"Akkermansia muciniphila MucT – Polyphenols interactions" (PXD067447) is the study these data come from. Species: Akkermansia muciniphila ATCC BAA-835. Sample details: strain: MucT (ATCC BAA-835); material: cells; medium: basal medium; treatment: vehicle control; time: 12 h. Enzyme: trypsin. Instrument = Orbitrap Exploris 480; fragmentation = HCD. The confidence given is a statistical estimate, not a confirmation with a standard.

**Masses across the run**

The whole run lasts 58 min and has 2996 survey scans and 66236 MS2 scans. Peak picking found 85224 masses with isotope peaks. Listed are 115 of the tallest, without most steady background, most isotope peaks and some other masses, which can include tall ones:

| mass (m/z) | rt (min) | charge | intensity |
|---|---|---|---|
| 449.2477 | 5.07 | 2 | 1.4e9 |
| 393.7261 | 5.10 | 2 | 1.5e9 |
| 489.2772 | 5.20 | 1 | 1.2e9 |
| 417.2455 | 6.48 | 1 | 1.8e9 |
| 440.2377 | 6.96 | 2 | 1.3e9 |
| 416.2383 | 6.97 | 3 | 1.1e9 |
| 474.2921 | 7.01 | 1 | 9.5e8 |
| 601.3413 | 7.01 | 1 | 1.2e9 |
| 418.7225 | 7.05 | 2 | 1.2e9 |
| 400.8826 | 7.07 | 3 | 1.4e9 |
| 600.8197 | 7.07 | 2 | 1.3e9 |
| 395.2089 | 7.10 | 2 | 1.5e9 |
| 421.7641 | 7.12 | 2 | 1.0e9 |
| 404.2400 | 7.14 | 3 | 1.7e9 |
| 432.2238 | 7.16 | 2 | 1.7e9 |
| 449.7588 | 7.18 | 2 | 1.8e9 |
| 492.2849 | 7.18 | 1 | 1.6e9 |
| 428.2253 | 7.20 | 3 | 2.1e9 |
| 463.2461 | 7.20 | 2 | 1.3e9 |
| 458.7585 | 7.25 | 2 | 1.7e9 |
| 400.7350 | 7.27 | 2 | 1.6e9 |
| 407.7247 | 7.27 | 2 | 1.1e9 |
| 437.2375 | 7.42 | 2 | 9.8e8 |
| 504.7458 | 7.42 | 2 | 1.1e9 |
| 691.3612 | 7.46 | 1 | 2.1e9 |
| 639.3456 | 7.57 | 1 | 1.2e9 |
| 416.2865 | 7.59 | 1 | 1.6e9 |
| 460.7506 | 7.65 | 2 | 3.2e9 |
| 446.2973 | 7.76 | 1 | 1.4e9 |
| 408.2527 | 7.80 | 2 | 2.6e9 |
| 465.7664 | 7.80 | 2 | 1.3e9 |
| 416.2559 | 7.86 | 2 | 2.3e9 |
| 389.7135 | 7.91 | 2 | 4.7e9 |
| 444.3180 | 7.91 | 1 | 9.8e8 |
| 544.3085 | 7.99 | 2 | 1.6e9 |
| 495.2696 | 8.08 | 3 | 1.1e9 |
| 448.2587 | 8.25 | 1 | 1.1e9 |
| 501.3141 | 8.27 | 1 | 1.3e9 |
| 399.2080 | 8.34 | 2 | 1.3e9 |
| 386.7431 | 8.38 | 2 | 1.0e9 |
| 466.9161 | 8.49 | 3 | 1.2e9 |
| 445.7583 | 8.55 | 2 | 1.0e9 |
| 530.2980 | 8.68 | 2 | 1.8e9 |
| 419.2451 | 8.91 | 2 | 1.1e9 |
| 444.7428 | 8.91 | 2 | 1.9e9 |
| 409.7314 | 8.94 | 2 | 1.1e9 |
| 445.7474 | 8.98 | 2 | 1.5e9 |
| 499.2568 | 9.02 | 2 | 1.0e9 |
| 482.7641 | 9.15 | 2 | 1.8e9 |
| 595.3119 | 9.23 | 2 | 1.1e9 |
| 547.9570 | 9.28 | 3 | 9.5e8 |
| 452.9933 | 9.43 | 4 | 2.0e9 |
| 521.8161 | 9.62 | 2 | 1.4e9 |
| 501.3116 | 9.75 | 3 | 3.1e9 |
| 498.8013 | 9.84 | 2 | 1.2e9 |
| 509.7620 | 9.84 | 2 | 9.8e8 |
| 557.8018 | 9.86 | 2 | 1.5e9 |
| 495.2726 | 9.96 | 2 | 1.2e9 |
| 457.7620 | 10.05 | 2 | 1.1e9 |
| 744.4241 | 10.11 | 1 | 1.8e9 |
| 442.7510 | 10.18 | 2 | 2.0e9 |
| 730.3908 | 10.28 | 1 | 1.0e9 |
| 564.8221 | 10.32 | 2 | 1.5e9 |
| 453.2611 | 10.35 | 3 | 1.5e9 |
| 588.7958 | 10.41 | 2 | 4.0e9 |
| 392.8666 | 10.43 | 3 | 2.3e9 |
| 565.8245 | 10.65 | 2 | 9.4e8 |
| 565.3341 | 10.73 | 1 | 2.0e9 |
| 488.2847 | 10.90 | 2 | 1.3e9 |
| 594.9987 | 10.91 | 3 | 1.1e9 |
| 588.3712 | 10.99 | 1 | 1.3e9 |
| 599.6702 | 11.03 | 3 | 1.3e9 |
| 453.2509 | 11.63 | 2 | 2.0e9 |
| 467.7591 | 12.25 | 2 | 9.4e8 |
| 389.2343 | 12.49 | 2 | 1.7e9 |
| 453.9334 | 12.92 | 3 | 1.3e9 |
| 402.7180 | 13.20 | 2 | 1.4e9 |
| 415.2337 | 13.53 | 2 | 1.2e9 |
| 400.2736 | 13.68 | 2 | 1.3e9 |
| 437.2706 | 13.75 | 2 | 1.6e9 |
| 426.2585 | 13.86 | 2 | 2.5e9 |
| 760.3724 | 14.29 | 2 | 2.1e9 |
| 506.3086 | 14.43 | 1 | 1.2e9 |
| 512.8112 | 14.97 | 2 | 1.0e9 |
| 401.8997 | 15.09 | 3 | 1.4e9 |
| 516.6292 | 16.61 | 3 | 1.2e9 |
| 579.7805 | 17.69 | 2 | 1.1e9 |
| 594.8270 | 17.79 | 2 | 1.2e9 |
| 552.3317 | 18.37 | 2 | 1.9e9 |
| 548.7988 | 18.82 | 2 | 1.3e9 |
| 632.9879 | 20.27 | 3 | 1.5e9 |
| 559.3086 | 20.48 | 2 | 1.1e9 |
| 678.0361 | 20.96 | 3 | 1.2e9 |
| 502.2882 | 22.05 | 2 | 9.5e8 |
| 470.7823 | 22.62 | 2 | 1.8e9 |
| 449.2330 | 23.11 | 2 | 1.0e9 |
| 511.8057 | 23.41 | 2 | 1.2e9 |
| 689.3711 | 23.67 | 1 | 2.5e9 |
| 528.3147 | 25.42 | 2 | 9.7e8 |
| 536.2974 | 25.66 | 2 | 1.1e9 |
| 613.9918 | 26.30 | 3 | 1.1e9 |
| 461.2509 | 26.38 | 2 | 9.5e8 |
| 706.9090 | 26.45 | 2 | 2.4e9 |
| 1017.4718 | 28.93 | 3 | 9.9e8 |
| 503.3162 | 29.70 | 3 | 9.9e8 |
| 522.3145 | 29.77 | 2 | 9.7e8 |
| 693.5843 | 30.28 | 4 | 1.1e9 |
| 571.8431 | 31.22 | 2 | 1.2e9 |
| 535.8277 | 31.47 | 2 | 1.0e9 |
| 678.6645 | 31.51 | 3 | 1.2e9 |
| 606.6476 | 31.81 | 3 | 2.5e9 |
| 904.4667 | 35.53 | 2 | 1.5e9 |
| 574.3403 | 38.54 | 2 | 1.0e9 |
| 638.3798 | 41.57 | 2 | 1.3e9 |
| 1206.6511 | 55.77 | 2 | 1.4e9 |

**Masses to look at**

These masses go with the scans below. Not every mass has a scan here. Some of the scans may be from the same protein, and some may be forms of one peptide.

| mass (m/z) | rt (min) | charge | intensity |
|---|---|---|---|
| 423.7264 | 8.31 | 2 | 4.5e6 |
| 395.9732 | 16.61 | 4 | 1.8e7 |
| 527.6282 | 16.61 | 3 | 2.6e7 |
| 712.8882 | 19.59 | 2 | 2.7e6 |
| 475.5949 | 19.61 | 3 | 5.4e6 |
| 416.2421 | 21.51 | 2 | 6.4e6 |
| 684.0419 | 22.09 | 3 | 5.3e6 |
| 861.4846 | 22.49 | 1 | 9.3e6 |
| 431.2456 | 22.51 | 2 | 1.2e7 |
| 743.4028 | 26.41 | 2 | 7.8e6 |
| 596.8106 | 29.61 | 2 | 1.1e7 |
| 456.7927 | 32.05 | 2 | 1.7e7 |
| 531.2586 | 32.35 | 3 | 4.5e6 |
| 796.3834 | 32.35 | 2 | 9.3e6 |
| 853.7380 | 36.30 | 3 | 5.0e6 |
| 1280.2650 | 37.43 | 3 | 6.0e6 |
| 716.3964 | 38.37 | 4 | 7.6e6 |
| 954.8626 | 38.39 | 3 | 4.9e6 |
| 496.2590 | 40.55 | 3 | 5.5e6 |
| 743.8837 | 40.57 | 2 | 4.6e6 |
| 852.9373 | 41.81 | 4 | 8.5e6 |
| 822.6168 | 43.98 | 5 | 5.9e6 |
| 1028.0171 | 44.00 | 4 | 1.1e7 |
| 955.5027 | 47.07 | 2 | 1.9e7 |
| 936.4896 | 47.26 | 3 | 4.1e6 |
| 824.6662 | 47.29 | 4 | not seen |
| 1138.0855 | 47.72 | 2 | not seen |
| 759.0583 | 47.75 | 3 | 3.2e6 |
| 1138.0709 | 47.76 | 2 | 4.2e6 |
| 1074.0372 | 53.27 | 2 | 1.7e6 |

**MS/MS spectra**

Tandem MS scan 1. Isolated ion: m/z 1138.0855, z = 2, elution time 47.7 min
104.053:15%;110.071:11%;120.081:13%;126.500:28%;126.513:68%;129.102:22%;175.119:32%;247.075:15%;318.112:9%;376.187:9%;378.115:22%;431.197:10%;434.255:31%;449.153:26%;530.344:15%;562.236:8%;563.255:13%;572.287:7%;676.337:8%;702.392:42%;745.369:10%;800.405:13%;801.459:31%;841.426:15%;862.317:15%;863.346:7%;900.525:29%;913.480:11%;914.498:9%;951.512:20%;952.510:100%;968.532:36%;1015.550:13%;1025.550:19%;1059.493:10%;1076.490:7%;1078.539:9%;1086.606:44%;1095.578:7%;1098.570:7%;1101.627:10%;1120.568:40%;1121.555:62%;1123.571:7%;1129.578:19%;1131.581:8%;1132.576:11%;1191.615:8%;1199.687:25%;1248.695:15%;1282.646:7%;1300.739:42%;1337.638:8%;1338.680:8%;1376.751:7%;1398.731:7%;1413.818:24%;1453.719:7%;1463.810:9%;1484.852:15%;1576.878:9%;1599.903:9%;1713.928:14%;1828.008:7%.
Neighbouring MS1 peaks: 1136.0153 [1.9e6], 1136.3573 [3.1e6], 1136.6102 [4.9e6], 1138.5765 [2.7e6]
Peak annotations: [(530.344, "y4"), (702.392, "y6"), (801.459, "y7"), (900.525, "y8"), (1086.606, "y9"), (1199.687, "y10"), (1300.739, "y11"), (1413.818, "y12"), (1484.852, "y13"), (1713.928, "y15"), (247.075, "b2"), (378.115, "b3"), (449.153, "b4"), (562.236, "b5"), (129.102, "y1-H2O"), (1129.578, "p-NH3²⁺"), (318.112, "int. DMA"), (431.197, "int. DMAI"), (104.053, "Imm-M")]
Interpretation: MDMAIDNALTLWVVGDQVRK
ID confidence: 0.99
From: Aspartate-semialdehyde dehydrogenase (asd, B2URK5)

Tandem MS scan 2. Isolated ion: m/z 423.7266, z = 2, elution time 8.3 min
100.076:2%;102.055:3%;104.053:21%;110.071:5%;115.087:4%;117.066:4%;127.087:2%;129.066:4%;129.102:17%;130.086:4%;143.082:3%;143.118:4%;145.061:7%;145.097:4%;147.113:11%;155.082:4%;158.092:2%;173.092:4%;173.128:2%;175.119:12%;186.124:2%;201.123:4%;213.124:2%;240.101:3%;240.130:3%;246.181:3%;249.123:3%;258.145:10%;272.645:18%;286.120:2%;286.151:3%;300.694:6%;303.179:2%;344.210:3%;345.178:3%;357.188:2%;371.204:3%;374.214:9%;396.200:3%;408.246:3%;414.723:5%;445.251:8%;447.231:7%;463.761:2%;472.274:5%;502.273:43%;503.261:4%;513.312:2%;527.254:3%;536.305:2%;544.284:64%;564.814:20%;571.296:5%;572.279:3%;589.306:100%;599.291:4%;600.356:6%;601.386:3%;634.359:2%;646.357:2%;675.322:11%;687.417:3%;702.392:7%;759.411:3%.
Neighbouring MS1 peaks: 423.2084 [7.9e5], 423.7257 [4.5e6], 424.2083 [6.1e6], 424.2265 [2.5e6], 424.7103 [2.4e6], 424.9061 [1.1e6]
Peak annotations: [(175.119, "y1"), (303.179, "y2"), (374.214, "y3"), (445.251, "y4"), (502.273, "y5"), (589.306, "y6"), (702.392, "y7"), (759.411, "y8"), (145.061, "b2"), (258.145, "b3"), (345.178, "b4"), (158.092, "y1-NH3"), (286.151, "y2-NH3"), (357.188, "y3-NH3"), (571.296, "y6-H2O"), (572.279, "y6-NH3"), (371.204, "y8-H2O²⁺"), (117.066, "a2"), (414.723, "p-H2O²⁺"), (115.087, "int. AA-CO"), (129.066, "int. GA"), (143.082, "int. AA"), (173.128, "int. LS-CO"), (201.123, "int. LS")]
Interpretation: SGLSGAAQR
ID confidence: 0.99
From: Fibronectin type-III domain-containing protein (Amuc_1593, B2ULM6)

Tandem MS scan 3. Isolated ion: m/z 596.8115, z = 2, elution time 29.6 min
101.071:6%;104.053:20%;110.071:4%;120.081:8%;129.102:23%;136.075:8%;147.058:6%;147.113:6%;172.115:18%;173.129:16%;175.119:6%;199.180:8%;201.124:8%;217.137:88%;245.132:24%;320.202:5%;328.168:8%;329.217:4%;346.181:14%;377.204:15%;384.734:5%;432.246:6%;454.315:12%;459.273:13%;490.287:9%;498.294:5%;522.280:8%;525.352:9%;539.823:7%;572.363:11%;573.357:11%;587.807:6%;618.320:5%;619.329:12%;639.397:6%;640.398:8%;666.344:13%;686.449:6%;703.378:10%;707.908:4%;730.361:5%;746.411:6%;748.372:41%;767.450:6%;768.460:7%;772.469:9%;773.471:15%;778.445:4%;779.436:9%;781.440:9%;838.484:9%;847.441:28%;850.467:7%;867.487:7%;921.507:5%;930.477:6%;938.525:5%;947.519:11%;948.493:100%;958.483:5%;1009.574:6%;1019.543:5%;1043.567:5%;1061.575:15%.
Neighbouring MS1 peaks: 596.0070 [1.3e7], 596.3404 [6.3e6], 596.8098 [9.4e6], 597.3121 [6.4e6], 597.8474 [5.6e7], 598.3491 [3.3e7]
Peak annotations: [(147.113, "y1"), (377.204, "y3"), (490.287, "y4"), (619.329, "y5"), (748.372, "y6"), (847.441, "y7"), (948.493, "y8"), (1061.575, "y9"), (245.132, "b2"), (346.181, "b3"), (129.102, "y1-H2O"), (730.361, "y6-H2O"), (930.477, "y8-H2O"), (1043.567, "y9-H2O"), (522.280, "y9-H2O²⁺"), (328.168, "b3-H2O"), (217.137, "a2"), (587.807, "p-H2O²⁺"), (173.129, "int. TV-CO"), (201.124, "int. TV"), (104.053, "Imm-M")]
Interpretation: MLTVEELTEK
ID confidence: 0.99
From: Aspartate-semialdehyde dehydrogenase (asd, B2URK5)

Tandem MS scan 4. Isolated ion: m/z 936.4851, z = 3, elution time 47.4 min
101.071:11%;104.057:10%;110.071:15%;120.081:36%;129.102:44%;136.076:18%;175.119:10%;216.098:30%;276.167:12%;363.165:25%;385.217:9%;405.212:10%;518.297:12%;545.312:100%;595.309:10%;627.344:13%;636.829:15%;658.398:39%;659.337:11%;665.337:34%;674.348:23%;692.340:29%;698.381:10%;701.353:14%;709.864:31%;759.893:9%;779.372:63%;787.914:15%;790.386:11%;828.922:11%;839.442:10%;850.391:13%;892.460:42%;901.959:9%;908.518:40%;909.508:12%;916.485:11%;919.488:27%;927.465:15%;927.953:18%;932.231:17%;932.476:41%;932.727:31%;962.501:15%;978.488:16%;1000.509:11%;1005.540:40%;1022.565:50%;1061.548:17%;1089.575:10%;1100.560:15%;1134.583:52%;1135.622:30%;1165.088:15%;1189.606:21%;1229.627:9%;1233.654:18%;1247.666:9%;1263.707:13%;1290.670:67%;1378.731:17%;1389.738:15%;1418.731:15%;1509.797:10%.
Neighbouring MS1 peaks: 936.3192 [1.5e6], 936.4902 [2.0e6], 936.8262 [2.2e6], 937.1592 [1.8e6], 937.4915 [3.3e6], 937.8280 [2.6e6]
Peak annotations: [(175.119, "y1"), (276.167, "y2"), (405.212, "y3"), (518.297, "y4"), (692.340, "y5"), (779.372, "y6"), (892.460, "y7"), (1005.540, "y8"), (1134.583, "y9"), (1233.654, "y10"), (1389.738, "y12"), (962.501, "b9"), (1061.548, "b10"), (1189.606, "b12"), (595.309, "b12²⁺"), (1290.670, "b13"), (674.348, "b14²⁺"), (1418.731, "b15"), (709.864, "b15²⁺"), (787.914, "b17²⁺"), (901.959, "b19²⁺"), (1100.560, "b11-H2O"), (636.829, "b13-H2O²⁺"), (665.337, "b14-H2O²⁺"), (701.353, "b15-NH3²⁺"), (828.922, "b18-NH3²⁺"), (101.071, "Imm-Q"), (110.071, "Imm-H")]
Interpretation: MNQAPHVAIVGATGAVGVEILSC(+71.04)LETR
ID confidence: 0.90
From: Aspartate-semialdehyde dehydrogenase (asd, B2URK5)

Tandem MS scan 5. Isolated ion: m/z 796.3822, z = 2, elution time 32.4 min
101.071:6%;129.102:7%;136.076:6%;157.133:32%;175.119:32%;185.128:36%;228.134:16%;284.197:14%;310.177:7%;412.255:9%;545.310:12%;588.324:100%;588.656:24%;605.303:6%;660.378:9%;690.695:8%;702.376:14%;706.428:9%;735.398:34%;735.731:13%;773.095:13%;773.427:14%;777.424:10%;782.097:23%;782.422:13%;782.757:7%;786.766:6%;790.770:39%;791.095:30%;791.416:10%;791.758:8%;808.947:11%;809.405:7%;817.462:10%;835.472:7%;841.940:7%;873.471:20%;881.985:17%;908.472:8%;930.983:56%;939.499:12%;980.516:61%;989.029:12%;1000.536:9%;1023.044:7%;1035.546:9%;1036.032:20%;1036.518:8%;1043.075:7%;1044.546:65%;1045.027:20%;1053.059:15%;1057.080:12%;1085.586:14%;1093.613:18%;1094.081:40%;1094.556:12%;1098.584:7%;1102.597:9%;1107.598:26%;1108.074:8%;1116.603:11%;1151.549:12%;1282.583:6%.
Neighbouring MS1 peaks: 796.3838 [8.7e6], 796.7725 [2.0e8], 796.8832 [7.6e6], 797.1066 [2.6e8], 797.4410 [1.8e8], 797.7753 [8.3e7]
Peak annotations: [(310.177, "y2"), (605.303, "b5"), (809.405, "b7"), (908.472, "b8"), (1036.518, "b9"), (1151.549, "b10"), (1282.583, "b11"), (129.102, "y1-H2O"), (101.071, "Imm-Q"), (136.076, "Imm-Y")]
Interpretation: RGYIDGFVQDMYK
ID confidence: 0.90
From: Fibronectin type-III domain-containing protein (Amuc_1593, B2ULM6)
Probably mixed in: ALVQVDEASRSQLREFGLLTR (3+), giving y1 175.119, b2 185.128, b3 284.197, b4 412.255, y6 706.428, y7 835.472

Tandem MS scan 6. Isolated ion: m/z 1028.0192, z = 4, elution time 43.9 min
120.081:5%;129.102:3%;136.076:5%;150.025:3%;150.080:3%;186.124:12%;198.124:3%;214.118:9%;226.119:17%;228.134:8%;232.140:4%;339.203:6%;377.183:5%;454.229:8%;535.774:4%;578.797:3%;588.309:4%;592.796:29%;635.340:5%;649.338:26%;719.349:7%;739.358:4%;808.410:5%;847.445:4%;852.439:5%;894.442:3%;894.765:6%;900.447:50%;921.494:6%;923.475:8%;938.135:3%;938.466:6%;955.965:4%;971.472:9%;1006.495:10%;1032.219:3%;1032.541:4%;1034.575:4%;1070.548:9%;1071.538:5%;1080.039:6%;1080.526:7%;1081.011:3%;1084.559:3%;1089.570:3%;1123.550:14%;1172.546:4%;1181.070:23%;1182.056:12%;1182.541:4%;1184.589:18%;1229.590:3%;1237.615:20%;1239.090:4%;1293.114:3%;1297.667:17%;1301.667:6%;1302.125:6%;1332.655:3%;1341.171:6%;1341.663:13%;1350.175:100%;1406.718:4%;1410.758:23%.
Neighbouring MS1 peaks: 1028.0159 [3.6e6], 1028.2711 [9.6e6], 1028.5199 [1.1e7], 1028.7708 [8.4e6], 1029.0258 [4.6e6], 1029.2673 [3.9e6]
Peak annotations: [(232.140, "y2"), (588.309, "y5"), (719.349, "y6"), (847.445, "y7"), (1089.570, "y9"), (955.965, "y16²⁺"), (1006.495, "y17²⁺"), (1080.039, "y18²⁺"), (1123.550, "y19²⁺"), (1181.070, "y20²⁺"), (1237.615, "y21²⁺"), (1350.175, "y23²⁺"), (900.447, "y23³⁺"), (1406.718, "y24²⁺"), (938.135, "y24³⁺"), (214.118, "b2"), (377.183, "b3"), (739.358, "b6"), (852.439, "b7"), (923.475, "b8"), (1070.548, "b9"), (535.774, "b9²⁺"), (1184.589, "b10"), (592.796, "b10²⁺"), (1297.667, "b11"), (649.338, "b11²⁺"), (1410.758, "b12"), (1172.546, "y20-NH3²⁺"), (1293.114, "y22-NH3²⁺"), (1341.171, "y23-H2O²⁺"), (1341.663, "y23-NH3²⁺"), (186.124, "a2"), (198.124, "int. PQ-CO"), (226.119, "int. PQ"), (228.134, "int. NL"), (339.203, "int. LPQ"), (454.229, "int. PQID"), (120.081, "Imm-F"), (136.076, "Imm-Y"), (938.466, "y24³⁺+i")]
Interpretation: NVYPHQIAFNLLPQIDSFTENGYTKEELKMLNEGR
ID confidence: 0.99
From: Aspartate-semialdehyde dehydrogenase (asd, B2URK5)

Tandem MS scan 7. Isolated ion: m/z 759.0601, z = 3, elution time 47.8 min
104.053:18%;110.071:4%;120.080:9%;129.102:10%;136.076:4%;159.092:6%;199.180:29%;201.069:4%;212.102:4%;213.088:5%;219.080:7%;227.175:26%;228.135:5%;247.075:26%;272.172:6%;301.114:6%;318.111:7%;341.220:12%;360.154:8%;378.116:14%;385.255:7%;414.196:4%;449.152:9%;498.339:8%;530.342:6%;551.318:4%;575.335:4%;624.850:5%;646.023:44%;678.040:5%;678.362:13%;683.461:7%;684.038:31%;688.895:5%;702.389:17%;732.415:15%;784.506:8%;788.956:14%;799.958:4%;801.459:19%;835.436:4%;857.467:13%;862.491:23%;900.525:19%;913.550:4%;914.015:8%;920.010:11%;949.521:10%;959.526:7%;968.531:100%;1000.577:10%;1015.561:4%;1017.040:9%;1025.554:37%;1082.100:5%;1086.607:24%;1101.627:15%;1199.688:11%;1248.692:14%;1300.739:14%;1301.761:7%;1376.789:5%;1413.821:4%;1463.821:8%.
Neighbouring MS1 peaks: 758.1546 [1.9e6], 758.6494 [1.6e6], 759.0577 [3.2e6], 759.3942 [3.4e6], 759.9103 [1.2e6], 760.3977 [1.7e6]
The same neutral mass as scan 1, at another charge and at about the same time. The peaks in common include scan 1's y4, y6, y7, y8, y9, y10, y11 and y12.
Peak annotations: [(530.342, "y4"), (702.389, "y6"), (801.459, "y7"), (900.525, "y8"), (1086.607, "y9"), (1199.688, "y10"), (1300.739, "y11"), (1413.821, "y12"), (799.958, "y14²⁺"), (857.467, "y15²⁺"), (914.015, "y16²⁺"), (949.521, "y17²⁺"), (247.075, "b2"), (378.116, "b3"), (449.152, "b4"), (129.102, "y1-H2O"), (385.255, "y3-NH3"), (219.080, "a2"), (301.114, "int. DNA"), (318.111, "int. DMA"), (414.196, "int. AIDN"), (104.053, "Imm-M"), (159.092, "Imm-W")]
Interpretation: MDMAIDNALTLWVVGDQVRK
ID confidence: 0.99
From: Aspartate-semialdehyde dehydrogenase (asd, B2URK5)

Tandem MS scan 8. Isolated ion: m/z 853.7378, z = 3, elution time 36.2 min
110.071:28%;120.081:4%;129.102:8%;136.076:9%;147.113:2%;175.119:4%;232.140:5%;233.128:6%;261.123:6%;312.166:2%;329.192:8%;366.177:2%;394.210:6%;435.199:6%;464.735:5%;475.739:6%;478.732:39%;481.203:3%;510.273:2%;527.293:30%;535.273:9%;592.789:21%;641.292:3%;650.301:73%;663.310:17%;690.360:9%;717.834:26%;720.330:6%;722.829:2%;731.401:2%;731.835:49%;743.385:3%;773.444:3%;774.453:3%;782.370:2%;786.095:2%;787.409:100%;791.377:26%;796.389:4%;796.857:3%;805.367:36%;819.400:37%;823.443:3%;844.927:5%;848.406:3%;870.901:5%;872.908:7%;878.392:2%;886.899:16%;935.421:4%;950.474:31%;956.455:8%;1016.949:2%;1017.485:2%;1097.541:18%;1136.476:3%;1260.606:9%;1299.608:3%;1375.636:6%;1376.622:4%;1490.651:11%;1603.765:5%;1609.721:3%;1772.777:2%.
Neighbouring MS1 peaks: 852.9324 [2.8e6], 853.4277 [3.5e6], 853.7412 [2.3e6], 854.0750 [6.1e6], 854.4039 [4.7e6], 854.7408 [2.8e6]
Peak annotations: [(175.119, "y1"), (232.140, "y2"), (329.192, "y3"), (527.293, "y5"), (690.360, "y6"), (787.409, "y7"), (394.210, "y7²⁺"), (950.474, "y8"), (475.739, "y8²⁺"), (1097.541, "y9"), (1260.606, "y10"), (1375.636, "y11"), (1490.651, "y12"), (870.901, "y14²⁺"), (435.199, "b3"), (663.310, "b5"), (720.330, "b6"), (819.400, "b7"), (956.455, "b8"), (478.732, "b8²⁺"), (535.273, "b9²⁺"), (592.789, "b10²⁺"), (1299.608, "b11"), (650.301, "b11²⁺"), (731.835, "b12²⁺"), (1609.721, "b13"), (805.367, "b13²⁺"), (1772.777, "b14"), (886.899, "b14²⁺"), (935.421, "b15²⁺"), (1016.949, "b16²⁺"), (312.166, "y3-NH3"), (510.273, "y5-NH3"), (641.292, "b11-H2O²⁺"), (722.829, "b12-H2O²⁺"), (796.857, "b13-NH3²⁺"), (878.392, "b14-NH3²⁺"), (233.128, "int. YP-CO"), (261.123, "int. YP"), (366.177, "int. HLD"), (481.203, "int. HLDD"), (110.071, "Imm-H"), (120.081, "Imm-F"), (136.076, "Imm-Y")]
Interpretation: RYDIDGVHLDDYFYPYPTPGR
ID confidence: 0.99
From: Fibronectin type-III domain-containing protein (Amuc_1593, B2ULM6)

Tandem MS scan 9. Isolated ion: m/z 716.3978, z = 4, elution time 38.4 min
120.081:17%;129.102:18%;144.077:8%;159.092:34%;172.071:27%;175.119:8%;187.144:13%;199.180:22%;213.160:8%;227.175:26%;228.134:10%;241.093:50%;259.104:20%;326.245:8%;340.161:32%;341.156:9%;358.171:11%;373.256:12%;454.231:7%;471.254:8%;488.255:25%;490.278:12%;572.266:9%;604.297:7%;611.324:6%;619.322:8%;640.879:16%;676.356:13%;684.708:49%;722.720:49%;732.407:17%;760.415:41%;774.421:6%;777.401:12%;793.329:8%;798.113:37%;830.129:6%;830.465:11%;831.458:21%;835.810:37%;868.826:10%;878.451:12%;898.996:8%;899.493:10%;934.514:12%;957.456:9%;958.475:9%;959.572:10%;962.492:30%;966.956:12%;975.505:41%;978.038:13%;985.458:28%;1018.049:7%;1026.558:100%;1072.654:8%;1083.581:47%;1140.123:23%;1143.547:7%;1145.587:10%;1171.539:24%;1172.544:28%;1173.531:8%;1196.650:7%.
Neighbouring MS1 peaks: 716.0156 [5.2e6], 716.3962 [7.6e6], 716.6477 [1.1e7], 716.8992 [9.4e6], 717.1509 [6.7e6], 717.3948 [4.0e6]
Peak annotations: [(175.119, "y1"), (373.256, "y3"), (619.322, "y5"), (732.407, "y6"), (959.572, "y8"), (1072.654, "y9"), (640.879, "y11²⁺"), (898.996, "y16²⁺"), (934.514, "y17²⁺"), (978.038, "y18²⁺"), (1026.558, "y19²⁺"), (684.708, "y19³⁺"), (1083.581, "y20²⁺"), (722.720, "y20³⁺"), (1140.123, "y21²⁺"), (760.415, "y21³⁺"), (1196.650, "y22²⁺"), (798.113, "y22³⁺"), (835.810, "y23³⁺"), (868.826, "y24³⁺"), (172.071, "b2"), (259.104, "b3"), (358.171, "b4"), (471.254, "b5"), (1018.049, "y19-NH3²⁺"), (241.093, "b3-H2O"), (340.161, "b4-H2O"), (454.231, "b5-NH3"), (144.077, "a2"), (199.180, "int. LL-CO"), (213.160, "int. VL"), (227.175, "int. LL"), (228.134, "int. IN"), (326.245, "int. VLL"), (899.493, "y16²⁺+i")]
Interpretation: NGSVLLINPSASASRDHALKVIMDVVR
ID confidence: 0.99
From: Fibronectin type-III domain-containing protein (Amuc_1593, B2ULM6)
Probably mixed in: TLDERTDPGWPTTWFAPR (3+), giving y4 490.278, y5 676.356, y6 777.401, y7 878.451, y8 975.505, b9 985.458, b10 1171.539

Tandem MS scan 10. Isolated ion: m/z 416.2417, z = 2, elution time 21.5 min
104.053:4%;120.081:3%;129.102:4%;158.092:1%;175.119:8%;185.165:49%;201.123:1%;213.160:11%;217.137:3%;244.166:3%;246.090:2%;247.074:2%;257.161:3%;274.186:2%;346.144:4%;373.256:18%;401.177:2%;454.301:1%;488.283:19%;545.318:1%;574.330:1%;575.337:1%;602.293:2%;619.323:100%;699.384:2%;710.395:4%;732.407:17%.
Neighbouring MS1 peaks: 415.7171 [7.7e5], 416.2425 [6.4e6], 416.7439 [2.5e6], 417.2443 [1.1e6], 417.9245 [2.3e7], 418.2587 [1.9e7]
Against scan 9, this peptide measures about 2031.09 Da lighter. Recurring here: that scan's y1, y3, y5 and y6.
Peak annotations: [(175.119, "y1"), (274.186, "y2"), (373.256, "y3"), (488.283, "y4"), (619.323, "y5"), (732.407, "y6"), (213.160, "b2"), (158.092, "y1-NH3"), (257.161, "y2-NH3"), (602.293, "y5-NH3"), (185.165, "a2"), (247.074, "int. MD"), (346.144, "int. MDV"), (104.053, "Imm-M")]
Interpretation: VIMDVVR
ID confidence: 0.99
From: Fibronectin type-III domain-containing protein (Amuc_1593, B2ULM6)

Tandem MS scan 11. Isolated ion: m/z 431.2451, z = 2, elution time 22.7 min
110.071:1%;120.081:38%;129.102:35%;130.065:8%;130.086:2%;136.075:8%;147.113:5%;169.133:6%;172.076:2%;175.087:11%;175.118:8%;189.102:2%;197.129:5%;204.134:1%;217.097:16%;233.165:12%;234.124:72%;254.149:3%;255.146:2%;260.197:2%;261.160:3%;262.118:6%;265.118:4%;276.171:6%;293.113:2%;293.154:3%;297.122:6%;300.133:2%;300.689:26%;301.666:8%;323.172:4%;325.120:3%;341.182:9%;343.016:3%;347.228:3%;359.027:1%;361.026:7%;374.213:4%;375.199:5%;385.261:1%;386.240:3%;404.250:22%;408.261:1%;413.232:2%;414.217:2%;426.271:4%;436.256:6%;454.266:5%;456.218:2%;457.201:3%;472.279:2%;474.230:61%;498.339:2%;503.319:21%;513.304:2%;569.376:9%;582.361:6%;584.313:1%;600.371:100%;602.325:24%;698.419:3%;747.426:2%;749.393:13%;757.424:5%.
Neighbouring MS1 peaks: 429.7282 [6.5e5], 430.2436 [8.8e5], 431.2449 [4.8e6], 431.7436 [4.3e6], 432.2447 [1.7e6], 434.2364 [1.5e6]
Peak annotations: [(147.113, "y1"), (260.197, "y2"), (347.228, "y3"), (404.250, "y4"), (503.319, "y5"), (600.371, "y6"), (300.689, "y6²⁺"), (262.118, "b2"), (129.102, "y1-H2O"), (130.086, "y1-NH3"), (386.240, "y4-H2O"), (582.361, "y6-H2O"), (234.124, "a2"), (169.133, "int. PV-CO"), (197.129, "int. PV"), (254.149, "int. PVG"), (341.182, "int. PVGS"), (454.266, "int. PVGSL"), (120.081, "Imm-F")]
Interpretation: NFPVGSLK
ID confidence: 0.99
From: Aspartate-semialdehyde dehydrogenase (asd, B2URK5)

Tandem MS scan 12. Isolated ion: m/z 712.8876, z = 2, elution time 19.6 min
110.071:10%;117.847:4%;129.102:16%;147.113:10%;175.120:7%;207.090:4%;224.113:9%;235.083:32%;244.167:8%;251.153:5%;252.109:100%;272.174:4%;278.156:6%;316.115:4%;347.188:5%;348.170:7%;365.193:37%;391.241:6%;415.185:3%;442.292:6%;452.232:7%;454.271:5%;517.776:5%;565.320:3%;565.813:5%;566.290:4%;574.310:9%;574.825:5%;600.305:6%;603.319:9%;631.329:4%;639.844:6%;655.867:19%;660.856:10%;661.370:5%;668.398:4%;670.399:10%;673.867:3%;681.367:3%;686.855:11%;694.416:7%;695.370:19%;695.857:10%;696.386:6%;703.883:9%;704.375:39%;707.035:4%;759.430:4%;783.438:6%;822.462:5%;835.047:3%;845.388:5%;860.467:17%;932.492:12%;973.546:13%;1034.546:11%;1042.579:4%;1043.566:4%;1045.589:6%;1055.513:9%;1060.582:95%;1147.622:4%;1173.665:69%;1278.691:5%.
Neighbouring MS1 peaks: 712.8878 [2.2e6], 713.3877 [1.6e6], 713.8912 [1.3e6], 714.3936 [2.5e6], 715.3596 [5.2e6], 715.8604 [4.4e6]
Peak annotations: [(147.113, "y1"), (278.156, "y2"), (391.241, "y3"), (603.319, "y5"), (759.430, "y6"), (860.467, "y7"), (973.546, "y8"), (1060.582, "y9"), (1173.665, "y10"), (655.867, "y11²⁺"), (252.109, "b2"), (365.193, "b3"), (452.232, "b4"), (565.320, "b5"), (822.462, "b7"), (1034.546, "b9"), (517.776, "b9²⁺"), (1147.622, "b10"), (574.310, "b10²⁺"), (639.844, "b11²⁺"), (129.102, "y1-H2O"), (1042.579, "y9-H2O"), (1043.566, "y9-NH3"), (235.083, "b2-NH3"), (347.188, "b3-H2O"), (348.170, "b3-NH3"), (631.329, "b11-NH3²⁺"), (224.113, "a2"), (703.883, "p-H2O²⁺"), (704.375, "p-NH3²⁺"), (251.153, "int. HI"), (110.071, "Imm-H")]
Interpretation: NHISLTRPDLMK
ID confidence: 0.99
From: Fibronectin type-III domain-containing protein (Amuc_1593, B2ULM6)

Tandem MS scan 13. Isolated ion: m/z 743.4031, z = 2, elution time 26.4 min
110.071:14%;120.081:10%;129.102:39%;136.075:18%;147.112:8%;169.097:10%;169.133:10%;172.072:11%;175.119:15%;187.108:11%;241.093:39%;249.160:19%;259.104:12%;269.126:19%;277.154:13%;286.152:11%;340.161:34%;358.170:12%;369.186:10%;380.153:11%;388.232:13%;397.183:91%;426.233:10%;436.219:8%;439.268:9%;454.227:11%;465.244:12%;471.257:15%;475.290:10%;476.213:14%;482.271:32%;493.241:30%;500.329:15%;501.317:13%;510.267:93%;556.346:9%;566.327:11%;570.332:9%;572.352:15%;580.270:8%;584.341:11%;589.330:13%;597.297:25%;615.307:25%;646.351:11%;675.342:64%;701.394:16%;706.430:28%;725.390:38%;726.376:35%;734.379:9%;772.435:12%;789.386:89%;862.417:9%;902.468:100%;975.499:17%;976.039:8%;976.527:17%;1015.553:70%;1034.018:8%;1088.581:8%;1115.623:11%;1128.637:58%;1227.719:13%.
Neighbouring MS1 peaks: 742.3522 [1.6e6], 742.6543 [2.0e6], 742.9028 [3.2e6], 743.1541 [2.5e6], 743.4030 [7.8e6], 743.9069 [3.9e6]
Against scan 9, this peptide measures about 1376.77 Da lighter. The peaks in common include that scan's b2, b3, b4, b5 and y1.
Peak annotations: [(175.119, "y1"), (675.342, "y7"), (789.386, "y8"), (902.468, "y9"), (1015.553, "y10"), (1128.637, "y11"), (172.072, "b2"), (259.104, "b3"), (358.170, "b4"), (471.257, "b5"), (584.341, "b6"), (241.093, "b3-H2O"), (340.161, "b4-H2O"), (454.227, "b5-NH3"), (566.327, "b6-H2O"), (556.346, "a6")]
Interpretation: NGSVLLINPSASASR
ID confidence: 0.99
From: Fibronectin type-III domain-containing protein (Amuc_1593, B2ULM6)

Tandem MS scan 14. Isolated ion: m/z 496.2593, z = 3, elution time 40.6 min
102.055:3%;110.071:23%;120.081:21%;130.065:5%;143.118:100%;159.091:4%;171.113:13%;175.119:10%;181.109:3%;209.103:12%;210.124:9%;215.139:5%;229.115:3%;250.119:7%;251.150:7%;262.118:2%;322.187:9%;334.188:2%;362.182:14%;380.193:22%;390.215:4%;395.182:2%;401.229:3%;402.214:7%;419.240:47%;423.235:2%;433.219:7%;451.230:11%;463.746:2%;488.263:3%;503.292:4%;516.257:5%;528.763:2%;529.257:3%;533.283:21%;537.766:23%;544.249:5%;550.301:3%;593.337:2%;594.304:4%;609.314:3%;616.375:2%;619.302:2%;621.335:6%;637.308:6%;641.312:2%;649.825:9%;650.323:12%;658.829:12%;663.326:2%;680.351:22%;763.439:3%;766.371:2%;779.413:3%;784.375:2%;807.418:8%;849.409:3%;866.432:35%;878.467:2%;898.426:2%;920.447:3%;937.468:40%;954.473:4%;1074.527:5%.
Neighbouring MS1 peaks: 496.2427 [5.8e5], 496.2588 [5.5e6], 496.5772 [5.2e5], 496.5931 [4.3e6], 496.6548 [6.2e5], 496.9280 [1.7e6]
Peak annotations: [(175.119, "y1"), (322.187, "y2"), (419.240, "y3"), (210.124, "y3²⁺"), (533.283, "y4"), (680.351, "y5"), (866.432, "y6"), (937.468, "y7"), (1074.527, "y8"), (537.766, "y8²⁺"), (594.304, "y9²⁺"), (658.829, "y10²⁺"), (171.113, "b2"), (550.301, "b5"), (621.335, "b6"), (807.418, "b7"), (401.229, "y3-H2O"), (402.214, "y3-NH3"), (516.257, "y4-NH3"), (663.326, "y5-NH3"), (849.409, "y6-NH3"), (920.447, "y7-NH3"), (529.257, "y8-NH3²⁺"), (649.825, "y10-H2O²⁺"), (650.323, "y10-NH3²⁺"), (143.118, "a2"), (593.337, "a6"), (181.109, "int. HA-CO"), (209.103, "int. HA"), (251.150, "int. LH"), (262.118, "int. FN"), (362.182, "int. ELH-H2O"), (380.193, "int. ELH"), (395.182, "int. HAW"), (451.230, "int. ELHA"), (102.055, "Imm-E"), (110.071, "Imm-H"), (120.081, "Imm-F"), (159.091, "Imm-W")]
Interpretation: GIELHAWFNPFR
ID confidence: 0.99
From: Fibronectin type-III domain-containing protein (Amuc_1593, B2ULM6)

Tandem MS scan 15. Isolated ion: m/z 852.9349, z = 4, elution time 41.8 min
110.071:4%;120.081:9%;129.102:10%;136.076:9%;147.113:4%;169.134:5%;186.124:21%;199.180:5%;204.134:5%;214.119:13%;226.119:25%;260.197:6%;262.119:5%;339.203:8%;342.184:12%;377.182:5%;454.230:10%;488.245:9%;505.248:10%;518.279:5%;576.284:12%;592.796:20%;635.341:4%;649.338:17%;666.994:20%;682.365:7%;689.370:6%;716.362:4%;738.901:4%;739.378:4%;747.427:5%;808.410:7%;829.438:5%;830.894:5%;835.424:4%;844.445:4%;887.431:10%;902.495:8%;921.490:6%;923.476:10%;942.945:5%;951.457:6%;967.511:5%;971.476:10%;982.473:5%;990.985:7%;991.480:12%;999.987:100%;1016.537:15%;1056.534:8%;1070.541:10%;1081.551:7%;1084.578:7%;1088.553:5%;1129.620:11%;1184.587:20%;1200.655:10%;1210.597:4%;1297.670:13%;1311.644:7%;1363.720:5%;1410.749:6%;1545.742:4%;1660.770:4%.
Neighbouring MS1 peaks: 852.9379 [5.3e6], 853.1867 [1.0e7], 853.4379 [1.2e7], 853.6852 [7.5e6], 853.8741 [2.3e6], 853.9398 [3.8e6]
Against scan 6, the neutral mass is about 700.34 Da lighter. Shared peaks include that scan's b3, b8, b9, b10, b10²⁺, b11, b11²⁺ and b12. Moved by the same mass, divided by the ion's charge: that scan's y7 to 147.113 (y1 here), y20²⁺ to 830.894 (y14²⁺ here), y21²⁺ to 887.431 (y15²⁺ here), y23²⁺ to 999.987 (y17²⁺ here), y23³⁺ to 666.994 (y17³⁺ here).
Peak annotations: [(147.113, "y1"), (260.197, "y2"), (518.279, "y4"), (747.427, "y6"), (967.511, "y8"), (1081.551, "y9"), (1210.597, "y10"), (1311.644, "y11"), (1545.742, "y13"), (1660.770, "y14"), (830.894, "y14²⁺"), (887.431, "y15²⁺"), (951.457, "y16²⁺"), (999.987, "y17²⁺"), (666.994, "y17³⁺"), (1056.534, "y18²⁺"), (214.119, "b2"), (377.182, "b3"), (923.476, "b8"), (1070.541, "b9"), (1184.587, "b10"), (592.796, "b10²⁺"), (1297.670, "b11"), (649.338, "b11²⁺"), (1410.749, "b12"), (129.102, "y1-H2O"), (942.945, "y16-NH3²⁺"), (990.985, "y17-H2O²⁺"), (991.480, "y17-NH3²⁺"), (186.124, "a2"), (226.119, "int. PQ"), (262.119, "int. FN"), (339.203, "int. LPQ"), (454.230, "int. PQID"), (110.071, "Imm-H"), (120.081, "Imm-F"), (136.076, "Imm-Y")]
Interpretation: NVYPHQIAFNLLPQIDSFTENGYTKEELK
ID confidence: 0.99
From: Aspartate-semialdehyde dehydrogenase (asd, B2URK5)

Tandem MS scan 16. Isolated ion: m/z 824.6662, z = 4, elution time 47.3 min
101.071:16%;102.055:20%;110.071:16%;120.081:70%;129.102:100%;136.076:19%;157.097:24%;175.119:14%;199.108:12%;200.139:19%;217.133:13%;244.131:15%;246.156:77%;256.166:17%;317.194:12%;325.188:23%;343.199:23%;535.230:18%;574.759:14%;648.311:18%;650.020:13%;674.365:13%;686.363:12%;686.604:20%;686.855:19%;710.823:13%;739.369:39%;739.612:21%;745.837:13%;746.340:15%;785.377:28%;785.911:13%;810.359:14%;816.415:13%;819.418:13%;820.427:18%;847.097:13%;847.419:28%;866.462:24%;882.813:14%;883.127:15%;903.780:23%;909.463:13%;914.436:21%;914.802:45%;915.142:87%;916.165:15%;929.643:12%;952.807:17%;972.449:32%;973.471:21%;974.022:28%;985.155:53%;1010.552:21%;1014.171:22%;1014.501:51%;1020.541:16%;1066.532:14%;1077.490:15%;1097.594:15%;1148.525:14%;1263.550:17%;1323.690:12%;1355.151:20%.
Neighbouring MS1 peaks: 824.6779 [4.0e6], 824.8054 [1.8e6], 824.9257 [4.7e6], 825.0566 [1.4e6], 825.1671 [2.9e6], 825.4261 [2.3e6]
Peak annotations: [(175.119, "y1"), (246.156, "y2"), (535.230, "y5"), (648.311, "y6"), (785.377, "y7"), (1077.490, "y9"), (1148.525, "y10"), (574.759, "y10²⁺"), (1263.550, "y11"), (745.837, "y14²⁺"), (810.359, "y15²⁺"), (972.449, "y19²⁺"), (1355.151, "y26²⁺"), (903.780, "y26³⁺"), (952.807, "y27³⁺"), (985.155, "y28³⁺"), (1014.171, "y29³⁺"), (157.097, "b2"), (256.166, "b3"), (343.199, "b4"), (325.188, "b4-H2O"), (129.102, "a2"), (244.131, "int. GVS"), (102.055, "Imm-E"), (110.071, "Imm-H"), (120.081, "Imm-F"), (136.076, "Imm-Y"), (746.340, "y14²⁺+i"), (1014.501, "y29³⁺+i")]
Interpretation: VGVSPFGIWRPGVPGGIEAGVDAYEHLACDAR
ID confidence: 0.99
From: Fibronectin type-III domain-containing protein (Amuc_1593, B2ULM6)

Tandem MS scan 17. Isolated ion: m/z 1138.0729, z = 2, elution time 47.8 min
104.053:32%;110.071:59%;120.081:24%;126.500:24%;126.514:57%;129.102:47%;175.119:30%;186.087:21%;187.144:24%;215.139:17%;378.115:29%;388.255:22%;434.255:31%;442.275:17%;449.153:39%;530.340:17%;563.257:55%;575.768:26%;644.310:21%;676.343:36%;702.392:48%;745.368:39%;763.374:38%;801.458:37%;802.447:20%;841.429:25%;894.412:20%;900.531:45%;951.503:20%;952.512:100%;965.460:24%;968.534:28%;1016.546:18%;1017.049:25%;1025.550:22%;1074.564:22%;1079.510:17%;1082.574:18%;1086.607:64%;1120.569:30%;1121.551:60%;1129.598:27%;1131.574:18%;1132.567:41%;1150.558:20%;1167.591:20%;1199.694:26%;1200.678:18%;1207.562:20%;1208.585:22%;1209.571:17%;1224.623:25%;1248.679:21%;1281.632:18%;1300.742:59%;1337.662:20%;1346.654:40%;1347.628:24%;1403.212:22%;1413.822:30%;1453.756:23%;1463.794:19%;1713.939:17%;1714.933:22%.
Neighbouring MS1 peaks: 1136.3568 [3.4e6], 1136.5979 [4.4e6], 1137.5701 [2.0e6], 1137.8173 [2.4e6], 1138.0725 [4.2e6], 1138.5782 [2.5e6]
The same precursor as scan 1 and at about the same time. Shared peaks include that scan's y6, y7, y8, y9, y10, y11, y12 and y15.
Peak annotations: [(530.340, "y4"), (702.392, "y6"), (801.458, "y7"), (900.531, "y8"), (1086.607, "y9"), (1199.694, "y10"), (1300.742, "y11"), (1413.822, "y12"), (1713.939, "y15"), (378.115, "b3"), (449.153, "b4"), (129.102, "y1-H2O"), (104.053, "Imm-M"), (1714.933, "y15+i")]
Interpretation: MDMAIDNALTLWVVGDQVRK
ID confidence: 0.90
From: Aspartate-semialdehyde dehydrogenase (asd, B2URK5)

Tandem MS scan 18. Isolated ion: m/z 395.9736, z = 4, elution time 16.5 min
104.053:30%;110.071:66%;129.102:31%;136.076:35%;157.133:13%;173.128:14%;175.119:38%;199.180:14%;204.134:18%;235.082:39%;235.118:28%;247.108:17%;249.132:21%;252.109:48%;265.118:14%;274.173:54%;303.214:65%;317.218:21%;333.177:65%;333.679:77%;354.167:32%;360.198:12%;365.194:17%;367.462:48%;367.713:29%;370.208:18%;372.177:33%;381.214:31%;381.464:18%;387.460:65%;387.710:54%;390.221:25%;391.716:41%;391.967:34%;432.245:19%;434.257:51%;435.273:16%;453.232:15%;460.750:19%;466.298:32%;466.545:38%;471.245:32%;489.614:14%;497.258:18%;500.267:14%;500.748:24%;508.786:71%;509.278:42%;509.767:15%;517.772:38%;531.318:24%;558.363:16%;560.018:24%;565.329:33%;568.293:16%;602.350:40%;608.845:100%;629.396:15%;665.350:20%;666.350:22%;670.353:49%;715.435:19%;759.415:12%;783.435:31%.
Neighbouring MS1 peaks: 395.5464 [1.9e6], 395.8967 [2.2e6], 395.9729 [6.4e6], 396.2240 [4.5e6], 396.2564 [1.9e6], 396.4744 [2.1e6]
Against scan 12, the neutral mass is about 156.10 Da heavier. Shared peaks include scan 12's b2, b3 and b9²⁺. Shifted by that mass: that scan's y1 to 303.214 (y2 here), y2 to 434.257 (y3 here), y5 to 759.415 (y6 here).
Peak annotations: [(175.119, "y1"), (303.214, "y2"), (434.257, "y3"), (274.173, "y4²⁺"), (759.415, "y6"), (508.786, "y8²⁺"), (565.329, "y9²⁺"), (608.845, "y10²⁺"), (489.614, "y12³⁺"), (367.462, "y12⁴⁺"), (252.109, "b2"), (365.194, "b3"), (666.350, "b6"), (333.679, "b6²⁺"), (517.772, "b9²⁺"), (235.082, "b2-NH3"), (391.716, "p-NH3⁴⁺"), (104.053, "Imm-M"), (110.071, "Imm-H"), (367.713, "y12⁴⁺+i"), (391.967, "p-NH3⁴⁺+i")]
Interpretation: NHISLTRPDLMKR
ID confidence: 0.99
From: Fibronectin type-III domain-containing protein (Amuc_1593, B2ULM6)
Probably mixed in: EYLLPAHQGR (3+), giving y3 360.198, y4 497.258, y5 568.293, y6 665.350

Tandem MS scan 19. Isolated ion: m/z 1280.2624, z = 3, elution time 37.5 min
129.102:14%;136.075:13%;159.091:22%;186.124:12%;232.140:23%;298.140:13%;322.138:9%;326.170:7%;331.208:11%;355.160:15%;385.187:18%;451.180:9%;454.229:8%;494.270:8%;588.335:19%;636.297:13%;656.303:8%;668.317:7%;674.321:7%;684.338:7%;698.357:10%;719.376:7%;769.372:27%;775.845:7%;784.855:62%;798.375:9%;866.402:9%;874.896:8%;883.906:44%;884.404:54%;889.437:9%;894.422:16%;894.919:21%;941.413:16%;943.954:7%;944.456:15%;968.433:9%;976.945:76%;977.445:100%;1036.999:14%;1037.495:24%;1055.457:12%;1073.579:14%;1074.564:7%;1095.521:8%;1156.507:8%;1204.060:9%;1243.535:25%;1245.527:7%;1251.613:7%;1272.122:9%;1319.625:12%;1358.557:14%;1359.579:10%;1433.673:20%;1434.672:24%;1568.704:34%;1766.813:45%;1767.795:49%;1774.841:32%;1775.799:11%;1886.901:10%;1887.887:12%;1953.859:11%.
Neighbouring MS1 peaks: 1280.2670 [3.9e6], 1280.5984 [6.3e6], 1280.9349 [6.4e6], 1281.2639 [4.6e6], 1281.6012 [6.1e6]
Peak annotations: [(232.140, "y2"), (331.208, "y3"), (494.270, "y4"), (668.317, "y5"), (769.372, "y6"), (385.187, "y6²⁺"), (884.404, "y7"), (941.413, "y8"), (1055.457, "y9"), (1156.507, "y10"), (1243.535, "y11"), (1358.557, "y12"), (1568.704, "y14"), (784.855, "y14²⁺"), (1766.813, "y16"), (883.906, "y16²⁺"), (976.945, "y17²⁺"), (322.138, "b3"), (451.180, "b4"), (636.297, "b6"), (889.437, "b9"), (1073.579, "b11"), (1319.625, "b13"), (1433.673, "b14"), (894.422, "b18²⁺"), (1886.901, "b19"), (943.954, "b19²⁺"), (1036.999, "b20²⁺"), (775.845, "y14-H2O²⁺"), (874.896, "y16-H2O²⁺"), (968.433, "y17-NH3²⁺"), (186.124, "int. GK"), (298.140, "int. PAE"), (326.170, "int. PLD"), (355.160, "int. PAEG"), (454.229, "int. PAEGV"), (136.075, "Imm-Y"), (159.091, "Imm-W"), (894.919, "b18²⁺+i"), (944.456, "b19²⁺+i"), (977.445, "y17²⁺+i"), (1037.495, "b20²⁺+i"), (1434.672, "b14+i")]
Interpretation: SAYEGKPGVALMDNPAEGVWPTPLDSTNGDTC(+71.04)YVGR
ID confidence: 0.90
From: Aspartate-semialdehyde dehydrogenase (asd, B2URK5)

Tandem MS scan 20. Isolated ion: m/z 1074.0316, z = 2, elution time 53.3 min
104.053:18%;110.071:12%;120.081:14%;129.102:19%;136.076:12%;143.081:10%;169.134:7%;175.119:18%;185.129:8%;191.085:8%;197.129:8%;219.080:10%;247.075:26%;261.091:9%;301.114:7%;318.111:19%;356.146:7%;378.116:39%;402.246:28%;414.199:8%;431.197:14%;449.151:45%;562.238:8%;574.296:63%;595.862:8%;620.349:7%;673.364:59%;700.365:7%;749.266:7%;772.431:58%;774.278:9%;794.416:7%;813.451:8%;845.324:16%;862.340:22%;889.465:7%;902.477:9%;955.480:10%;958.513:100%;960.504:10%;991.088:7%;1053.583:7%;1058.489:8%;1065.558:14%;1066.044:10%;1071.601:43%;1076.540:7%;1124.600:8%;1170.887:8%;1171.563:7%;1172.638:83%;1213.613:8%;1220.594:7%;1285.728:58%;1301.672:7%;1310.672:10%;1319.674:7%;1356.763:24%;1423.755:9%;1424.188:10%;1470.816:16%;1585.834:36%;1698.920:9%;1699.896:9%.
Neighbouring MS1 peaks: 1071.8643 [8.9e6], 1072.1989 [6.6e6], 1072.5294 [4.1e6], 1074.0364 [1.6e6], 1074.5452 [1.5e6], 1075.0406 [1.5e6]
Against scan 17, this peptide measures about 128.08 Da lighter. Shared peaks include that scan's b3 and b4. Shifted by that mass: that scan's y6 to 574.296 (y5 here), y7 to 673.364 (y6 here), y8 to 772.431 (y7 here), y9 to 958.513 (y8 here), y10 to 1071.601 (y9 here).
Peak annotations: [(175.119, "y1"), (402.246, "y3"), (574.296, "y5"), (673.364, "y6"), (772.431, "y7"), (958.513, "y8"), (1071.601, "y9"), (1172.638, "y10"), (1285.728, "y11"), (1356.763, "y12"), (1470.816, "y13"), (1585.834, "y14"), (1698.920, "y15"), (247.075, "b2"), (378.116, "b3"), (449.151, "b4"), (562.238, "b5"), (862.340, "b8"), (1053.583, "y9-H2O"), (774.278, "b7-NH3"), (845.324, "b8-NH3"), (219.080, "a2"), (185.129, "int. AI"), (301.114, "int. DNA"), (318.111, "int. DMA"), (414.199, "int. AIDN"), (431.197, "int. DMAI"), (104.053, "Imm-M")]
Interpretation: MDMAIDNALTLWVVGDQVR
ID confidence: 0.99
From: Aspartate-semialdehyde dehydrogenase (asd, B2URK5)

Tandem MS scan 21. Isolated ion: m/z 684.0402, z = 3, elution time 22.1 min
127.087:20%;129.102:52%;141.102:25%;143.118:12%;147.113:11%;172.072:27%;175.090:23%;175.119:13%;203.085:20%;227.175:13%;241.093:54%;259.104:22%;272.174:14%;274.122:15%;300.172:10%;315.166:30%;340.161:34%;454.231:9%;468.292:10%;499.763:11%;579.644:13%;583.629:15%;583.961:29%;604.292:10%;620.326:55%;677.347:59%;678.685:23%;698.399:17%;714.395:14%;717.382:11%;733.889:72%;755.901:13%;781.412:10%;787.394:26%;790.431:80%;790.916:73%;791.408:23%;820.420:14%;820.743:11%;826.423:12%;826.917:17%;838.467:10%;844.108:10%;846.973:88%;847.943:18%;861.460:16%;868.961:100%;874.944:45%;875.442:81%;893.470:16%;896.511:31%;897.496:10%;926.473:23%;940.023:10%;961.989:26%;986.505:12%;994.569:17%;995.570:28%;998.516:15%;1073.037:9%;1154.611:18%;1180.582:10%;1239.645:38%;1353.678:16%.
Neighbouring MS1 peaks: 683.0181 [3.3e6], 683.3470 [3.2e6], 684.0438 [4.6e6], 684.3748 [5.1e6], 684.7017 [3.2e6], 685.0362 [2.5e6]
Against scan 13, this peptide measures about 564.31 Da heavier. The peaks in common include that scan's b2 and b3. Shifted by that mass: that scan's y7 to 1239.645 (y12 here), y8 to 1353.678 (y13 here).
Peak annotations: [(147.113, "y1"), (468.292, "y4"), (897.496, "y8"), (1239.645, "y12"), (620.326, "y12²⁺"), (1353.678, "y13"), (677.347, "y13²⁺"), (733.889, "y14²⁺"), (790.431, "y15²⁺"), (846.973, "y16²⁺"), (896.511, "y17²⁺"), (940.023, "y18²⁺"), (172.072, "b2"), (259.104, "b3"), (129.102, "y1-H2O"), (838.467, "y16-NH3²⁺"), (241.093, "b3-H2O"), (340.161, "b4-H2O"), (454.231, "b5-NH3"), (227.175, "int. LL")]
Interpretation: NGSVLLINPSASASRDHALK
ID confidence: 0.99
From: Fibronectin type-III domain-containing protein (Amuc_1593, B2ULM6)

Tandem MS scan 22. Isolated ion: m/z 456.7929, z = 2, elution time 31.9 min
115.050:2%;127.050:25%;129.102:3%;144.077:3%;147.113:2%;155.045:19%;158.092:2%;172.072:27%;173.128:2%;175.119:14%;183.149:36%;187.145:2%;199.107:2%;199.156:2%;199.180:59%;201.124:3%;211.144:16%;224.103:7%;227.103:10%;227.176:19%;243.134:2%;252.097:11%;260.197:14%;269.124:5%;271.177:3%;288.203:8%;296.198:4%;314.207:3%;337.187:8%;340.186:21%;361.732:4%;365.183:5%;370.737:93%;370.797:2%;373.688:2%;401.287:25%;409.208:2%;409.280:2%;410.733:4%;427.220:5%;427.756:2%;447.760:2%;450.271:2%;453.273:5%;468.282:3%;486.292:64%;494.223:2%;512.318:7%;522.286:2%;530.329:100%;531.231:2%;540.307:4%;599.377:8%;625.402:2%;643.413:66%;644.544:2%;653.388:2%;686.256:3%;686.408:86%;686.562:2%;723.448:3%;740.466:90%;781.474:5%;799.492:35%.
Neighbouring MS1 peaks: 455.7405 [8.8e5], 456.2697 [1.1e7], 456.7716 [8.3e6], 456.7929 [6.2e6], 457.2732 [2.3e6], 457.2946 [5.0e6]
Peak annotations: [(147.113, "y1"), (260.197, "y2"), (486.292, "y4"), (599.377, "y5"), (686.408, "y6"), (799.492, "y7"), (227.176, "b2"), (314.207, "b3"), (653.388, "b6"), (129.102, "y1-H2O"), (468.282, "y4-H2O"), (781.474, "y7-H2O"), (296.198, "b3-H2O"), (409.280, "b4-H2O"), (199.180, "a2"), (340.186, "int. LPE"), (427.220, "int. SLPE"), (453.273, "int. LPEL")]
Interpretation: ILSLPELK
ID confidence: 0.99
From: Aspartate-semialdehyde dehydrogenase (asd, B2URK5)
Probably mixed in: GNPLELLR (2+), giving b2 172.072, y1 175.119, b3 269.124, y2 288.203, y3 401.287, y4 530.329, y5 643.413, y6 740.466

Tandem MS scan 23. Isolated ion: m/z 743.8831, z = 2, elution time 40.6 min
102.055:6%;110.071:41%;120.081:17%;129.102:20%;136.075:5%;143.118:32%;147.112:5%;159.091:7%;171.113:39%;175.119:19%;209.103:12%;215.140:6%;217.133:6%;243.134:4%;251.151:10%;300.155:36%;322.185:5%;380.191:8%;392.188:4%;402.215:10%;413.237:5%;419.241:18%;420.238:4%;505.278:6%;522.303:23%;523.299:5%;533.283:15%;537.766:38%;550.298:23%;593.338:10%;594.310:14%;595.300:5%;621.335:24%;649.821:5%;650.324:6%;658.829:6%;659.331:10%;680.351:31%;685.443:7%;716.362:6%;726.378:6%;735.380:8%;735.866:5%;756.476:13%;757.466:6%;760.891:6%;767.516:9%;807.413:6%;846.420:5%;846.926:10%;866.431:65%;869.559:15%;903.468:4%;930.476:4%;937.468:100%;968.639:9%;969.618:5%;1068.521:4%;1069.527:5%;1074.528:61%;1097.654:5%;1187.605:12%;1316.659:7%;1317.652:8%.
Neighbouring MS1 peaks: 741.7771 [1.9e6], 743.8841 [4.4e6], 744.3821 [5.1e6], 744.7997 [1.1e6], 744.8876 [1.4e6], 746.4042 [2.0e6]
The same neutral mass as scan 14, at another charge and at about the same time. Shared peaks include that scan's y4, y5, y6, y7, y8, y8²⁺, y9²⁺ and y10²⁺.
Peak annotations: [(175.119, "y1"), (322.185, "y2"), (419.241, "y3"), (533.283, "y4"), (680.351, "y5"), (866.431, "y6"), (937.468, "y7"), (1074.528, "y8"), (537.766, "y8²⁺"), (1187.605, "y9"), (594.310, "y9²⁺"), (1316.659, "y10"), (658.829, "y10²⁺"), (171.113, "b2"), (300.155, "b3"), (413.237, "b4"), (550.298, "b5"), (621.335, "b6"), (807.413, "b7"), (1068.521, "b9"), (402.215, "y3-NH3"), (649.821, "y10-H2O²⁺"), (143.118, "a2"), (522.303, "a5"), (593.338, "a6"), (209.103, "int. HA"), (215.140, "int. IE-CO"), (243.134, "int. IE"), (251.151, "int. LH"), (380.191, "int. ELH"), (102.055, "Imm-E"), (110.071, "Imm-H"), (120.081, "Imm-F"), (159.091, "Imm-W"), (650.324, "y10-H2O²⁺+i"), (1069.527, "b9+i"), (1317.652, "y10+i")]
Interpretation: GIELHAWFNPFR
ID confidence: 0.99
From: Fibronectin type-III domain-containing protein (Amuc_1593, B2ULM6)

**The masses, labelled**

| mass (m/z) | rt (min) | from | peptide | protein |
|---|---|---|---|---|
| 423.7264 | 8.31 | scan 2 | SGLSGAAQR | Fibronectin type-III domain-containing protein (B2ULM6) |
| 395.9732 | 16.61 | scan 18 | NHISLTRPDLMKR | Fibronectin type-III domain-containing protein (B2ULM6) |
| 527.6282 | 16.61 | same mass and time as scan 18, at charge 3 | NHISLTRPDLMKR | Fibronectin type-III domain-containing protein (B2ULM6) |
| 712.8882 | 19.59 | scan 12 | NHISLTRPDLMK | Fibronectin type-III domain-containing protein (B2ULM6) |
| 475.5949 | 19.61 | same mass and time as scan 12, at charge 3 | NHISLTRPDLMK | Fibronectin type-III domain-containing protein (B2ULM6) |
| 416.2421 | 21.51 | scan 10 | VIMDVVR | Fibronectin type-III domain-containing protein (B2ULM6) |
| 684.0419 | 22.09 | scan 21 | NGSVLLINPSASASRDHALK | Fibronectin type-III domain-containing protein (B2ULM6) |
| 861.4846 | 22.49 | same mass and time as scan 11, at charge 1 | NFPVGSLK | asd |
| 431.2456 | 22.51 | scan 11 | NFPVGSLK | asd |
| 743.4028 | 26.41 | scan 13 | NGSVLLINPSASASR | Fibronectin type-III domain-containing protein (B2ULM6) |
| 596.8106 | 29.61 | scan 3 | MLTVEELTEK | asd |
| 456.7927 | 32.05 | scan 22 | ILSLPELK | asd |
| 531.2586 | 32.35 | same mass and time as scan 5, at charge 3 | RGYIDGFVQDMYK | Fibronectin type-III domain-containing protein (B2ULM6) |
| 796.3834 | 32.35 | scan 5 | RGYIDGFVQDMYK | Fibronectin type-III domain-containing protein (B2ULM6) |
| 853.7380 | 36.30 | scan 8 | RYDIDGVHLDDYFYPYPTPGR | Fibronectin type-III domain-containing protein (B2ULM6) |
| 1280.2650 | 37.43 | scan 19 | SAYEGKPGVALMDNPAEGVWPTPLDSTNGDTC(+71.04)YVGR | asd |
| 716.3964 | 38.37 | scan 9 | NGSVLLINPSASASRDHALKVIMDVVR | Fibronectin type-III domain-containing protein (B2ULM6) |
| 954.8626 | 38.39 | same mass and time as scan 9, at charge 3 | NGSVLLINPSASASRDHALKVIMDVVR | Fibronectin type-III domain-containing protein (B2ULM6) |
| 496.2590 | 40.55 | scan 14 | GIELHAWFNPFR | Fibronectin type-III domain-containing protein (B2ULM6) |
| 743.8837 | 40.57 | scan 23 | GIELHAWFNPFR | Fibronectin type-III domain-containing protein (B2ULM6) |
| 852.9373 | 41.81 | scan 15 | NVYPHQIAFNLLPQIDSFTENGYTKEELK | asd |
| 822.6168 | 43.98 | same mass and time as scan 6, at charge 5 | NVYPHQIAFNLLPQIDSFTENGYTKEELKMLNEGR | asd |
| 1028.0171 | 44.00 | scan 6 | NVYPHQIAFNLLPQIDSFTENGYTKEELKMLNEGR | asd |
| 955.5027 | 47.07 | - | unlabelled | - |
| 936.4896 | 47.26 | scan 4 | MNQAPHVAIVGATGAVGVEILSC(+71.04)LETR | asd |
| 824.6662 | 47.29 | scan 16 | VGVSPFGIWRPGVPGGIEAGVDAYEHLACDAR | Fibronectin type-III domain-containing protein (B2ULM6) |
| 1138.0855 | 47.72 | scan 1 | MDMAIDNALTLWVVGDQVRK | asd |
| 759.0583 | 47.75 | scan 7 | MDMAIDNALTLWVVGDQVRK | asd |
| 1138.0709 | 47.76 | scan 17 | MDMAIDNALTLWVVGDQVRK | asd |
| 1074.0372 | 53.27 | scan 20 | MDMAIDNALTLWVVGDQVR | asd |

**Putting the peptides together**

- Scans 1, 3, 4, 6, 7, 11, 15, 17, 19, 20 and 22: 9 peptides of Aspartate-semialdehyde dehydrogenase (asd, B2URK5). These scans cover residues 1-35, 53-62, 187-221, 223-230, 263-298 and 301-320 of its 336 residues.
- Scans 2, 5, 8, 9, 10, 12, 13, 14, 16, 18, 21 and 23: 11 peptides of Fibronectin type-III domain-containing protein (Amuc_1593, B2ULM6). These scans cover residues 55-63, 127-138, 150-210, 227-239 and 250-281 of its 486 residues.